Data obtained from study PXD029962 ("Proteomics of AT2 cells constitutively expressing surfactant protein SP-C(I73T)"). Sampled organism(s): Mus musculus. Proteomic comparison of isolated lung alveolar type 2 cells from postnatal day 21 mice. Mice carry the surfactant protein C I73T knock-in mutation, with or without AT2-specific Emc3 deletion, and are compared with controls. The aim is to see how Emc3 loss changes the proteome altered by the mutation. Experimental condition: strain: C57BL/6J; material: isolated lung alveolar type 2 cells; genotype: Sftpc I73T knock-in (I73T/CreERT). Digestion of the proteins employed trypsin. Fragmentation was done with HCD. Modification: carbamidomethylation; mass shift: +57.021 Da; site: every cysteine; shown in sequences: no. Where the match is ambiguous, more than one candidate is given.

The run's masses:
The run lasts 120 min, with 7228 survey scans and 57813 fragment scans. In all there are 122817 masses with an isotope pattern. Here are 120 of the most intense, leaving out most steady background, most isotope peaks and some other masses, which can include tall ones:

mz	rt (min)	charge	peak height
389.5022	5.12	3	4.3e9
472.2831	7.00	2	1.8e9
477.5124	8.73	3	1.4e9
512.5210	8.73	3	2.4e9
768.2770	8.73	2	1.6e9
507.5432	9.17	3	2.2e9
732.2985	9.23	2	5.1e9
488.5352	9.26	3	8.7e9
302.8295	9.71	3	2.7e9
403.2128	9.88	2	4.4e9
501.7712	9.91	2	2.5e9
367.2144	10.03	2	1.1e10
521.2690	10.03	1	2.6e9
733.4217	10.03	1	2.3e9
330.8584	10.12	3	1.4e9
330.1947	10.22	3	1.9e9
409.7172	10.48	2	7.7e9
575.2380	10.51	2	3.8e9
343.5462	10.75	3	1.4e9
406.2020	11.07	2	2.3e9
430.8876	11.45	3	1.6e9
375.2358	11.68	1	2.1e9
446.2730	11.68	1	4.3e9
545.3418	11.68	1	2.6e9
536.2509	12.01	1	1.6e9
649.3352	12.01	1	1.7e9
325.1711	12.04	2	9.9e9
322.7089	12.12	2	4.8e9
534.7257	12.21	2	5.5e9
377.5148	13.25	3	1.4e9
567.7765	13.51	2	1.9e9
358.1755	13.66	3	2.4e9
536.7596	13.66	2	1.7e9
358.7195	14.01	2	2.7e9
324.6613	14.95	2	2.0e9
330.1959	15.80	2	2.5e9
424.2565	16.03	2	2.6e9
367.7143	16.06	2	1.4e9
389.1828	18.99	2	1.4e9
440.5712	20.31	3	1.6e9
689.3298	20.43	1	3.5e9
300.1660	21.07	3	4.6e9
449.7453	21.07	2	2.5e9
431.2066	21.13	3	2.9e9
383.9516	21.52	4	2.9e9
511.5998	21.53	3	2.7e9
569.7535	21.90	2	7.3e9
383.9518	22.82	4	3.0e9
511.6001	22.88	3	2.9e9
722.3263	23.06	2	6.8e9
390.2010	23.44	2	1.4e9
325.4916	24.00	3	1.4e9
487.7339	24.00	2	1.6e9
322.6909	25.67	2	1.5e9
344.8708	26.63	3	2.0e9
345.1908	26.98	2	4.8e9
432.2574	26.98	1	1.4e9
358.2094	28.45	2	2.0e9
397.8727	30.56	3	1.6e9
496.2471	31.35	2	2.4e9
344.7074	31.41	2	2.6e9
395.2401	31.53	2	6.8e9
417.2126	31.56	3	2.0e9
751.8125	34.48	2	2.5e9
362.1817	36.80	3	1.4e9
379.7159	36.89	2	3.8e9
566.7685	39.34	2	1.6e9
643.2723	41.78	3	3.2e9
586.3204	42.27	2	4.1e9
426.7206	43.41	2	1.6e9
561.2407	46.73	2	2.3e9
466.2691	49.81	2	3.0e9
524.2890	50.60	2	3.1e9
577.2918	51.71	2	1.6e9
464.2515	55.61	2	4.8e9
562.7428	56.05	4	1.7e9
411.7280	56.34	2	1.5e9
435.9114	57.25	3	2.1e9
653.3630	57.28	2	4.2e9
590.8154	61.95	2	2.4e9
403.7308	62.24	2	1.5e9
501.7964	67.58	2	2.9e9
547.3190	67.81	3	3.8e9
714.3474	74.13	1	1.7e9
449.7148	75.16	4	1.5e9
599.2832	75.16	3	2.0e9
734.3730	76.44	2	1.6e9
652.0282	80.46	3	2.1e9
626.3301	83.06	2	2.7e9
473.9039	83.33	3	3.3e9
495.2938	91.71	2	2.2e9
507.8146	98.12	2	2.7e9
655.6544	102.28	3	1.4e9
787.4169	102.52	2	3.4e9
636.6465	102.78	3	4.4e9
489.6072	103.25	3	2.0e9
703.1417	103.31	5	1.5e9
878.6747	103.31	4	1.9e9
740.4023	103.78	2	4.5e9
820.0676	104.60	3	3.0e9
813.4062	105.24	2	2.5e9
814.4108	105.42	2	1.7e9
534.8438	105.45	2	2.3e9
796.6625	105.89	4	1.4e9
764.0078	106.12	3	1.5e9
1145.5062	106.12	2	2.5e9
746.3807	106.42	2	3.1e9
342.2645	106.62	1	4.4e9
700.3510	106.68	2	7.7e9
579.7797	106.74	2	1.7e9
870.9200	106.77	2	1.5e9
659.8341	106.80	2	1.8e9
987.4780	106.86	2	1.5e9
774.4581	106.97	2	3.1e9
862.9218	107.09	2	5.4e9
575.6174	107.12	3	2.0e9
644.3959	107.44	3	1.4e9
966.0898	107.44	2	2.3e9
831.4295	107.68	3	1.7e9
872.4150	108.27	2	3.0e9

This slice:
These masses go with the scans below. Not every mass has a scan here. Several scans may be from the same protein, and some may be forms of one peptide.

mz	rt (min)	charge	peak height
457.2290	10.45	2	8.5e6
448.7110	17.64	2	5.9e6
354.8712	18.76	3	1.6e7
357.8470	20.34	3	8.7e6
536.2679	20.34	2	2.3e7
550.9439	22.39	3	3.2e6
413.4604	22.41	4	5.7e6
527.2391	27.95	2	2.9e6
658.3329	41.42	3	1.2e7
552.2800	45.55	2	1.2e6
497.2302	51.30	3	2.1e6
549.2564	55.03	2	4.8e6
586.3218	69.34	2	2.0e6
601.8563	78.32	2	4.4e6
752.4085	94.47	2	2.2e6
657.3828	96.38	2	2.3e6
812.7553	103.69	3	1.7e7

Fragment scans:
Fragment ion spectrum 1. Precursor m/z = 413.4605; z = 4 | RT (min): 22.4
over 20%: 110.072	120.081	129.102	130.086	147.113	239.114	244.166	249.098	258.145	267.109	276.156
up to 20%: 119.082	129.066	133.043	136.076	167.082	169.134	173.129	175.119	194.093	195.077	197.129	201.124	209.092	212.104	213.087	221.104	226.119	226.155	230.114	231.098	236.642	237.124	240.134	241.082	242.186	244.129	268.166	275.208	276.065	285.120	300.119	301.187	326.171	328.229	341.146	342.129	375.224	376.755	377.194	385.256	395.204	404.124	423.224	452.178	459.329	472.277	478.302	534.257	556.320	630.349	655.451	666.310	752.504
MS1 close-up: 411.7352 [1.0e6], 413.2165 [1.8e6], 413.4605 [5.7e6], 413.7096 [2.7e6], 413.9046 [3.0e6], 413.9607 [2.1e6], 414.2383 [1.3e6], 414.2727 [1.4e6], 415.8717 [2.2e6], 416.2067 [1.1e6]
Fragment assignments: y1 +K at 147.11; y2 +E at 276.16; y3 +V at 375.22; y4 +P at 472.28; y4++ at 236.64; y6 +SA at 630.35; b2 +TQ at 230.11; b4++ +DK at 237.12; y1-H2O at 129.10; y1-NH3 at 130.09; y2-H2O at 258.15; b2-H2O at 212.10; b2-NH3 at 213.09; int. APV at 268.17; int. PVE at 326.17; immonium H at 110.07; immonium F at 120.08; immonium Y at 136.08
Top candidate: TQDKFTYHSAPVEK [99%]
From: Spermatogenesis-associated protein 6 (Spata6, Q3U6K5)

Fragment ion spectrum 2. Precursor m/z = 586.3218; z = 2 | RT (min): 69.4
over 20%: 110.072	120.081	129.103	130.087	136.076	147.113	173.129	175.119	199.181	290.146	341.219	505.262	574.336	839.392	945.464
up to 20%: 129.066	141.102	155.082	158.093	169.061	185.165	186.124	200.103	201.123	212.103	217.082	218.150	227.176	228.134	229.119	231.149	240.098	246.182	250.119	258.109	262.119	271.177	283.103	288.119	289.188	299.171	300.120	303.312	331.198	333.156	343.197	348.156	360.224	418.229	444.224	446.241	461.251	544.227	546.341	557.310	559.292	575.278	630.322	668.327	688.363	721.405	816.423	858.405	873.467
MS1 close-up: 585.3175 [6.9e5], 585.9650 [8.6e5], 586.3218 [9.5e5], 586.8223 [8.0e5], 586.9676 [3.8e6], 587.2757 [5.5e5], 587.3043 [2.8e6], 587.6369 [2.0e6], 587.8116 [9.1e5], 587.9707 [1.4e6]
Fragment assignments: y1 +R at 175.12; y2 +D at 290.15; y5 +GLD at 575.28; y6 +L at 688.36; y7 +Q at 816.42; y8 +E at 945.46; b2 +LI at 227.18; y1-NH3 at 158.09; a2 at 199.18; int. QLG at 299.17
Top candidate: LIEQLGLDDR [99%]
From: Nesprin-1 (Syne1, Q6ZWR6)
Probably co-isolated: KFNALFAQGNYSEAAK/3 at m/z 586.97, with y1 at 147.11; y2 at 218.15; y3 at 289.19; y4 at 418.23; b4 at 461.25; y5 at 505.26; b5 at 574.34; y6 at 668.33; b6 at 721.41; y8 at 839.39

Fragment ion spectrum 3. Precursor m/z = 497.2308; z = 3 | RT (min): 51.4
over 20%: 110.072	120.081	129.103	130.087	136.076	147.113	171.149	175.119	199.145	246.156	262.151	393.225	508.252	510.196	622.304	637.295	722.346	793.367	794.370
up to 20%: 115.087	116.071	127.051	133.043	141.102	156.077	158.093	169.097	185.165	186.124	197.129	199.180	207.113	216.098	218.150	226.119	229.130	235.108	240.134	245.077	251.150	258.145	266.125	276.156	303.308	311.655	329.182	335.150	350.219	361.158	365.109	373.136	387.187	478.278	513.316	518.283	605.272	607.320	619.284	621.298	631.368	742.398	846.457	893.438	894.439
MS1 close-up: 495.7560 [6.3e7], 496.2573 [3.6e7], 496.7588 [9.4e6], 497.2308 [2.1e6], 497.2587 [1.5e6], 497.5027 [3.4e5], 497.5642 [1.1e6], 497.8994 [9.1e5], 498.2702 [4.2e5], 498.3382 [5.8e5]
Fragment assignments: y1 +R at 175.12; y2 +A at 246.16; y3 +F at 393.23; y4 +D at 508.25; y5 +E at 637.30; b3 +VLH at 350.22; b4 +Q at 478.28; b5 +E at 607.32; b6 +D at 722.35; y1-NH3 at 158.09; y2-NH3 at 229.13; y5-H2O at 619.28; a2 at 185.17; int. QED at 373.14; int. HQED at 510.20; immonium H at 110.07; immonium F at 120.08
Top candidate: VLHQEDMEDFAR [99%]
From: Cilia- and flagella-associated protein 53 (Cfap53, Q9D439)

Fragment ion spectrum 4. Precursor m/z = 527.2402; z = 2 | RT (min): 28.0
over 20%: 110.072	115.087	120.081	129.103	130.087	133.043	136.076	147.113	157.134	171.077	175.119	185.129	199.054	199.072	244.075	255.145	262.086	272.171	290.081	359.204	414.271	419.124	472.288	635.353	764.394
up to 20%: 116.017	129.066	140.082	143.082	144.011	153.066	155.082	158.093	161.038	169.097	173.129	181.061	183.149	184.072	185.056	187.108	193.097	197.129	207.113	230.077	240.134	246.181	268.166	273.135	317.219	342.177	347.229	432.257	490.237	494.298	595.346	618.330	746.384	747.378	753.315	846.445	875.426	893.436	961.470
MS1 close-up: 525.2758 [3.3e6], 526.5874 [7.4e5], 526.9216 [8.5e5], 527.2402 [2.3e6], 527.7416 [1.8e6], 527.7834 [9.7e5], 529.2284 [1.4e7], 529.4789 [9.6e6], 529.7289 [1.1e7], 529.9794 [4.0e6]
Fragment assignments: y1 +R at 175.12; y2 +P at 272.17; y3 +S at 359.20; y4 +L at 472.29; y5 +Y at 635.35; y6 +E at 764.39; y7 +E at 893.44; b2 +CE at 290.08; b3 +E at 419.12; y1-NH3 at 158.09; y2-NH3 at 255.15; y3-NH3 at 342.18; y5-NH3 at 618.33; y6-H2O at 746.38; y7-H2O at 875.43; a1 at 133.04; a2 at 262.09; immonium Y at 136.08
Top candidate: CEEYLSPR [99%]
From: Spermatogenesis-associated protein 6 (Spata6, Q3U6K5)

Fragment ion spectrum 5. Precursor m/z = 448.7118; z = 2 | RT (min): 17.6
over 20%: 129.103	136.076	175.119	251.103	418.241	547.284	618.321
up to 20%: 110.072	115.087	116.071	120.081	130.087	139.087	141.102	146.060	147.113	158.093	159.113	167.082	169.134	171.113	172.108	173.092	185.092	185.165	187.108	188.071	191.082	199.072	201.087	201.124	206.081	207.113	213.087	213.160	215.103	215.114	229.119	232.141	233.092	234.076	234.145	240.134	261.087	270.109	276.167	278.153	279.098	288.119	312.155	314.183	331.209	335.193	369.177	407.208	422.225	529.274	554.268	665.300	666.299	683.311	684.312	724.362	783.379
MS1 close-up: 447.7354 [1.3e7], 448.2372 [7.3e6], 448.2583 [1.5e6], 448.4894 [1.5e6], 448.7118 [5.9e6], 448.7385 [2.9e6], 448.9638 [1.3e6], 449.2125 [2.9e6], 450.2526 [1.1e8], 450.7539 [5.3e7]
Fragment assignments: y1 +R at 175.12; y2 +G at 232.14; y3 +V at 331.21; y4 +S at 418.24; y5 +E at 547.28; y6 +A at 618.32; b2 +DY at 279.10; y1-NH3 at 158.09; y2-NH3 at 215.11; y3-NH3 at 314.18; y5-H2O at 529.27; b2-H2O at 261.09; a2 at 251.10; int. SV-CO at 159.11; int. AE-CO at 173.09; int. SV at 187.11; int. AE at 201.09; int. AES-H2O at 270.11; int. AES at 288.12; immonium Y at 136.08
Top candidate: DYAESVGR [99%]
From: Nuclear receptor coactivator 5 (Ncoa5, Q91W39)

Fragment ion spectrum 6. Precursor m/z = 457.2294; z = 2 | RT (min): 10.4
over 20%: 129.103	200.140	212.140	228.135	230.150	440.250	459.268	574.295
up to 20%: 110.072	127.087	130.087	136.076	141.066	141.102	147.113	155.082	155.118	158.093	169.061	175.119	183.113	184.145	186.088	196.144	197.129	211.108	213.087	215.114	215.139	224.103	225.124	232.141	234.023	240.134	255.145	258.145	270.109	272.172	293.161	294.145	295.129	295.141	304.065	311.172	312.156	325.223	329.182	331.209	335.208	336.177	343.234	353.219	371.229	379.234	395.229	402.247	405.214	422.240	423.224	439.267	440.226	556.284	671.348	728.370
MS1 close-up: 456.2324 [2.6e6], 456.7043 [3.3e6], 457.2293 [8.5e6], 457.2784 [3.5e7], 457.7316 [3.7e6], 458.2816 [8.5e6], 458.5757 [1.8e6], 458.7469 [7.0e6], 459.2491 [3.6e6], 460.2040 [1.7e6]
Fragment assignments: y1 +R at 175.12; y2 +G at 232.14; y3 +V at 331.21; y4 +A at 402.25; y5 +G at 459.27; y6 +D at 574.30; y7 +P at 671.35; y7++ at 336.18; y8 +G at 728.37; b2 +AN at 186.09; y6-H2O at 556.28; b2-NH3 at 169.06; a2 at 158.09; a3 at 215.11
Top candidate: ANGPDGAVGR [99%]
From: Ras-related protein Rab-27A (Rab27a, Q9ERI2)

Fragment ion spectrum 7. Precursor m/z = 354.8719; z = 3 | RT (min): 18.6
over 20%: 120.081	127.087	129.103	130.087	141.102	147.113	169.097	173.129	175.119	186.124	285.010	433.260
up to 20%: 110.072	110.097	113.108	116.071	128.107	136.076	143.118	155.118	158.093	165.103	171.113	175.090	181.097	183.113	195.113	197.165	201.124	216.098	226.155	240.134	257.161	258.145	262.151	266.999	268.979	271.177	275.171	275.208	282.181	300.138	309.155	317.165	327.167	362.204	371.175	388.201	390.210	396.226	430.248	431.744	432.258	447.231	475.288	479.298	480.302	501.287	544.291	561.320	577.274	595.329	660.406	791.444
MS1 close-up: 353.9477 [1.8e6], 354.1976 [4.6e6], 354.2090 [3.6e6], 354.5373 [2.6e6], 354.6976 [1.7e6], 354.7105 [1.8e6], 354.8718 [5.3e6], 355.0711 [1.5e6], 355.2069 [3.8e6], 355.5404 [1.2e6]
Fragment assignments: y1 +R at 175.12; y7 at 791.44; y7++ at 396.23; y8++ +A at 431.74; b2 +SL at 201.12; y1-NH3 at 158.09; y2-NH3 at 271.18; b2-H2O at 183.11; a2 at 173.13
Top candidate: SLAGVSLM[Oxidation]LR [50%]; else SLKADIM[Oxidation]LR [10%]; else anything else [40%]
The fragments do not clearly separate these candidates.
From: Bromodomain PHD finger transcription factor (Bptf, A2A654), if the peptide is right

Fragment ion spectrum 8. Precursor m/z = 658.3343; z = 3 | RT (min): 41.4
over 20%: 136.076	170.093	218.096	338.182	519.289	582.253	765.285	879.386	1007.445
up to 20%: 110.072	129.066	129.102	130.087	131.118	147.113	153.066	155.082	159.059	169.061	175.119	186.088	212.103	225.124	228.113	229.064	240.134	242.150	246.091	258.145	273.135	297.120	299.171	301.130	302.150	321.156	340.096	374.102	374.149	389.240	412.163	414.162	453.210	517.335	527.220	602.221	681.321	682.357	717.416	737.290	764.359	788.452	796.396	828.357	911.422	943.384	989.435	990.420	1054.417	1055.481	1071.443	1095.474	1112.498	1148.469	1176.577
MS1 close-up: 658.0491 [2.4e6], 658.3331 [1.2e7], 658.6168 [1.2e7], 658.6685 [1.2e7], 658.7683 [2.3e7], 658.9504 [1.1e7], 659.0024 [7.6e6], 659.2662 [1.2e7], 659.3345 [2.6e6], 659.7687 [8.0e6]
Fragment assignments: y1 +K at 147.11; y3 +LE at 389.24; y4 +K at 517.34; y6 +AE at 717.42; y7 +A at 788.45; y11 at 1176.58; b2 +LQ at 242.15; b3 +G at 299.17; y1-H2O at 129.10; y1-NH3 at 130.09; y2-H2O at 258.15; b2-NH3 at 225.12
Top candidate: LQGQLEQGDDTAAEKLEK [90%]
From: ATP-binding cassette sub-family F member 1 (Abcf1, Q6P542)
Probably co-isolated: NMQDM[Oxidation]VEDYR/2 at m/z 658.77, with y1 at 175.12; b2 at 246.09; y2 at 338.18; b3 at 374.15; y3 at 453.21; y4 at 582.25; y5 at 681.32; y6 at 828.36; y7 at 943.38; y8 at 1071.44

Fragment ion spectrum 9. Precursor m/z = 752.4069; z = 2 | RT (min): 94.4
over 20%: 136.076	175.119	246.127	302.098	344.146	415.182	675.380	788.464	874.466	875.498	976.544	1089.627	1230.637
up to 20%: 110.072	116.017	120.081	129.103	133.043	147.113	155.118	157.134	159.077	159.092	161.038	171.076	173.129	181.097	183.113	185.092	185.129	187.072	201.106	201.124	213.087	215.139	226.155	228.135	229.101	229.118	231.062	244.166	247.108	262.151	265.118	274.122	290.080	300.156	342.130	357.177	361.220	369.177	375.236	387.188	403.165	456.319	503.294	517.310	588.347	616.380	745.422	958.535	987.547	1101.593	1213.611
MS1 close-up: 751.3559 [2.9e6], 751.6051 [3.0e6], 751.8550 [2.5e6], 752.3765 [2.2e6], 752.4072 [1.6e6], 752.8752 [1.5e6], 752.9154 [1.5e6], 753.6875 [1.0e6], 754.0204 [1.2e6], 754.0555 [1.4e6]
Fragment assignments: y1 +R at 175.12; y2 +S at 262.15; y3 +V at 361.22; y5 +GV at 517.31; y6 +A at 588.35; y7 +S at 675.38; y8 +I at 788.46; y9 +S at 875.50; y10 +T at 976.54; y11 +L at 1089.63; b2 +LD at 229.12; b3 +D at 344.15; b4 +A at 415.18; y10-H2O at 958.54; a2 at 201.12; a4 at 387.19; int. AL-CO at 157.13; int. SA at 159.08; int. AL at 185.13; int. DA at 187.07; int. LT at 215.14; int. AGV at 228.14; int. DD at 231.06; int. DAL at 300.16; int. DDA at 302.10
Top candidate: LDDALTSISAGVVSR [99%]
From: Alkylglycerol monooxygenase (Agmo, Q8BS35)
Probably co-isolated: CIENLEELQSLR/2 at m/z 752.38, with b2 at 274.12; y3 at 375.24; b3 at 403.17; y4 at 503.29; y5 at 616.38; y6 at 745.42; y7 at 874.47; y8 at 987.55; y9 at 1101.59; y10 at 1230.64

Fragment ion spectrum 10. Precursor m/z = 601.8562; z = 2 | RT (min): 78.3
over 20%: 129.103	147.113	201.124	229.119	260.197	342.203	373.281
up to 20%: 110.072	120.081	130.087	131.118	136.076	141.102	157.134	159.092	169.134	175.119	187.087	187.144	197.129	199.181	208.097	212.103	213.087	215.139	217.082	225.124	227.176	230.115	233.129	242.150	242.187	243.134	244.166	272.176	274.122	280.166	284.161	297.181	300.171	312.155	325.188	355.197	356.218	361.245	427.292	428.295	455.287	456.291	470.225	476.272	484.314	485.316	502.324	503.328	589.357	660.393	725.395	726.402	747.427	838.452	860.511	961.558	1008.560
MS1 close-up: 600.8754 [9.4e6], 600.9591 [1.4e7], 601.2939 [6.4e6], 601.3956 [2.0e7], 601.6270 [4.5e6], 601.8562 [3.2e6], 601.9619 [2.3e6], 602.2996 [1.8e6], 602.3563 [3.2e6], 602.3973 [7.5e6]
Fragment assignments: y1 +K at 147.11; y2 +I at 260.20; y3 +T at 361.25; y4 +D at 476.27; y5 +I at 589.36; y6 +A at 660.39; y7 +S at 747.43; y8 +L at 860.51; y9 +T at 961.56; b2 +IQ at 242.15; y1-H2O at 129.10; y1-NH3 at 130.09; y2-H2O at 242.19; b2-NH3 at 225.12; b3-H2O at 325.19
Top candidate: IQTLSAIDTIK [99%]
From: Galectin-related protein (Lgalsl, Q8VED9)

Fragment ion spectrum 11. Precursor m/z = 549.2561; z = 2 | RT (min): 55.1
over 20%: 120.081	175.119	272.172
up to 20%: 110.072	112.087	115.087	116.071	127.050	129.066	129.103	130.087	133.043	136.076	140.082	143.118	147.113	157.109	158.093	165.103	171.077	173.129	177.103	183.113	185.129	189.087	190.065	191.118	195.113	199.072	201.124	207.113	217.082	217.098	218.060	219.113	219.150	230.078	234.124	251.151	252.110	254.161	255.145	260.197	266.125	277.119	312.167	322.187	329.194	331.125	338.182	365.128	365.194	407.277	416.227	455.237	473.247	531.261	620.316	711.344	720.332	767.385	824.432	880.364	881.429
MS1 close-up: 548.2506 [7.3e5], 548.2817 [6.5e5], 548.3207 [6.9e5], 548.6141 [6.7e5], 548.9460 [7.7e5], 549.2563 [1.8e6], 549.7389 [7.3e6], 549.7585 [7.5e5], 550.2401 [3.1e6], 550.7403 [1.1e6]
Fragment assignments: y1 +R at 175.12; y3 +PG at 329.19; y4 +S at 416.23; y5 +G at 473.25; y6 +F at 620.32; y7 +F at 767.39; y8 +N at 881.43; b2 +TD at 217.08; b3 +N at 331.13; y1-H2O at 157.11; y1-NH3 at 158.09; y3-NH3 at 312.17; y5-H2O at 455.24; b2-H2O at 199.07; a2 at 189.09; immonium R-NH3 at 112.09; immonium F at 120.08
Top candidate: TDNFFGSPGR [99%]
From: Spermatogenesis-associated protein 6 (Spata6, Q3U6K5)

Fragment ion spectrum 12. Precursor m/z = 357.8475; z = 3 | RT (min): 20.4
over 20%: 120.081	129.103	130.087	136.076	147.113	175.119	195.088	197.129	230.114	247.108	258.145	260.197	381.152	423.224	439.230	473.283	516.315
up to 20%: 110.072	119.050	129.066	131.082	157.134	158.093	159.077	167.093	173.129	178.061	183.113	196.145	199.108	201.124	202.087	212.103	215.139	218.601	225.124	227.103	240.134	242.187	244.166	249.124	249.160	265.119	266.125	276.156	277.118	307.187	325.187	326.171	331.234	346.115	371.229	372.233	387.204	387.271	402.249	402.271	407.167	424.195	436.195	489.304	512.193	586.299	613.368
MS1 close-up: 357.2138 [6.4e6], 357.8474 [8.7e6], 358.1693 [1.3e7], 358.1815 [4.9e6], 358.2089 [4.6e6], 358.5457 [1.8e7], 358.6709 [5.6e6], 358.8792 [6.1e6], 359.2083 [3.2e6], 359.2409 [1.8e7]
Fragment assignments: y1 +K at 147.11; y2 +L at 260.20; y3 +A at 331.23; y4 +A at 402.27; y5 +S at 489.30; y9++ at 439.23; b2 +GH at 195.09; b3 +A at 266.13; b4 +D at 381.15; b5 +M at 512.19; y1-H2O at 129.10; y1-NH3 at 130.09; y2-H2O at 242.19; a2 at 167.09; int. ASA-H2O at 212.10; int. ASA at 230.11; immonium H at 110.07
Top candidate: GHADMASAALK [99%]
From: Glycerophosphodiester phosphodiesterase 1 (Gde1, Q9JL56)

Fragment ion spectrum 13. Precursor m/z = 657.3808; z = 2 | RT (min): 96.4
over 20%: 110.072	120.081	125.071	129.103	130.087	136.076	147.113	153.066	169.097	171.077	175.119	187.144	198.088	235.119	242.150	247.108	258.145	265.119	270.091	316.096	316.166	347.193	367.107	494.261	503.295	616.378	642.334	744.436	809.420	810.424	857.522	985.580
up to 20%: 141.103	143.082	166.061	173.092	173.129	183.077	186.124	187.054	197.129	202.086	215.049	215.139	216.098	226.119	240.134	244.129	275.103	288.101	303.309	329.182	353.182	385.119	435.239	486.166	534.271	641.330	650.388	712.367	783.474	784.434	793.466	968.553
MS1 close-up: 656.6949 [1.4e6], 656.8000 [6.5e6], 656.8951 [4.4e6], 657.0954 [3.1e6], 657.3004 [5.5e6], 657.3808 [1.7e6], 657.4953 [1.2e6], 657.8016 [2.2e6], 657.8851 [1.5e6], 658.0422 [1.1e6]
Fragment assignments: y1 +R at 175.12; y4 +SQL at 503.30; y5 +L at 616.38; y6 +Q at 744.44; y7 +L at 857.52; y8 +Q at 985.58; b3 +GSA at 216.10; b4 +L at 329.18; y8-NH3 at 968.55; b3-H2O at 198.09
Top candidate: GSALQLQLSQLR [99%]
From: RUN and FYVE domain-containing protein 1 (Rufy1, Q8BIJ7)

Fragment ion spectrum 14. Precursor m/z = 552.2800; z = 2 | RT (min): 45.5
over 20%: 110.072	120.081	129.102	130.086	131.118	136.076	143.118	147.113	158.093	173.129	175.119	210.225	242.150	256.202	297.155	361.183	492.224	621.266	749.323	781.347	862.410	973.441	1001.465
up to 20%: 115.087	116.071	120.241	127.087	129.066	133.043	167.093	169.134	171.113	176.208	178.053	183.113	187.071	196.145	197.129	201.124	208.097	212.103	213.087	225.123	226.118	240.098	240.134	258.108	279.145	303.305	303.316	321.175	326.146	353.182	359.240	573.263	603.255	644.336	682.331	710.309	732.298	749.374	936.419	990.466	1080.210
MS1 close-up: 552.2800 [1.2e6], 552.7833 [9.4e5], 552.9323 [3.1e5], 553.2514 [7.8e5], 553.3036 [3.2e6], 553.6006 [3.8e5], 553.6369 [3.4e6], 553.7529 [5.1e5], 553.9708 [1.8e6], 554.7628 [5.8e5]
Fragment assignments: y1 +R at 175.12; y3 +GE at 361.18; y4 +M at 492.22; y5 +E at 621.27; y6 +Q at 749.32; y7 +L at 862.41; y8 +Q at 990.47; b2 +IQ at 242.15; y1-NH3 at 158.09; y5-H2O at 603.26; y6-NH3 at 732.30; y8-NH3 at 973.44; b2-NH3 at 225.12
Top candidate: IQLQEMGER [99%]
From: Nesprin-1 (Syne1, Q6ZWR6)

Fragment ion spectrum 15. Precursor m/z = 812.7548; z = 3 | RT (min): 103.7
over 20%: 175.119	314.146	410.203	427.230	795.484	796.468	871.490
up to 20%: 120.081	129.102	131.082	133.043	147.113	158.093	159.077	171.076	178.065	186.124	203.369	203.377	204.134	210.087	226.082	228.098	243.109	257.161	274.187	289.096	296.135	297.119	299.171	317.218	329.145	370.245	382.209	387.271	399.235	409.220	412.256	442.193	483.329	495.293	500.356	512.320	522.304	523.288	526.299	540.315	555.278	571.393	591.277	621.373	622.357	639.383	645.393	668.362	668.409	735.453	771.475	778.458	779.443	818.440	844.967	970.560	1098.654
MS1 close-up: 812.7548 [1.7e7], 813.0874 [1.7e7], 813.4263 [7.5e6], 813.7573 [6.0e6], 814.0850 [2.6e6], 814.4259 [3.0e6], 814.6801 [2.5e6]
Fragment assignments: y1 +K at 147.11; y2 +G at 204.13; y3 +L at 317.22; y6 +TNI at 645.39; y8 +PE at 871.49; y9 +V at 970.56; y10 +K at 1098.65; y15++ at 844.97; b2 +AS at 159.08; y1-H2O at 129.10; y2-H2O at 186.12; b3-H2O at 228.10; b4-H2O at 329.15; a2 at 131.08; immonium F at 120.08; immonium C(cam) at 133.04
Top candidate: ASSTCQLTFENVKVPETNILGK [90%]
From: Short/branched chain specific acyl-CoA dehydrogenase, mitochondrial (Acadsb, Q9DBL1)

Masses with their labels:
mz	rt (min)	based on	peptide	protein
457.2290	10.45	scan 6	ANGPDGAVGR	Rab27a
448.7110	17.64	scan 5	DYAESVGR	Ncoa5
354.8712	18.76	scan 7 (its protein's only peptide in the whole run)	SLAGVSLM[Oxidation]LR (uncertain)	Bptf, if the peptide is right (rests on one peptide)
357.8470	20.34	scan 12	GHADMASAALK	Gde1
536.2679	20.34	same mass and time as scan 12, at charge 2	GHADMASAALK	Gde1
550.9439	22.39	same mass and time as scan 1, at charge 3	TQDKFTYHSAPVEK	Spata6
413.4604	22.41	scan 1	TQDKFTYHSAPVEK	Spata6
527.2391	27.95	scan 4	CEEYLSPR	Spata6
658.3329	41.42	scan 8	LQGQLEQGDDTAAEKLEK	Abcf1
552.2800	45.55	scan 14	IQLQEMGER	Syne1
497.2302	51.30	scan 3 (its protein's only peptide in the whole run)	VLHQEDMEDFAR	Cfap53 (rests on one peptide)
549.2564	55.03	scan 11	TDNFFGSPGR	Spata6
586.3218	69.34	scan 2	LIEQLGLDDR	Syne1
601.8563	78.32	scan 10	IQTLSAIDTIK	Lgalsl
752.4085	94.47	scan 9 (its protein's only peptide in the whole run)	LDDALTSISAGVVSR	Agmo (rests on one peptide)
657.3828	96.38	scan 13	GSALQLQLSQLR	Rufy1
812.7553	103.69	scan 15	ASSTCQLTFENVKVPETNILGK	Acadsb

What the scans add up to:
- Scans 1, 4 and 11: 3 peptides of Spermatogenesis-associated protein 6 (Spata6, Q3U6K5). These scans cover residues 161-174, 268-277 and 320-327 of its 488 residues.
- Scans 2 and 14: 2 peptides of Nesprin-1 (Syne1, Q6ZWR6). These scans cover residues 4300-4309 and 7837-7845 of its 8799 residues.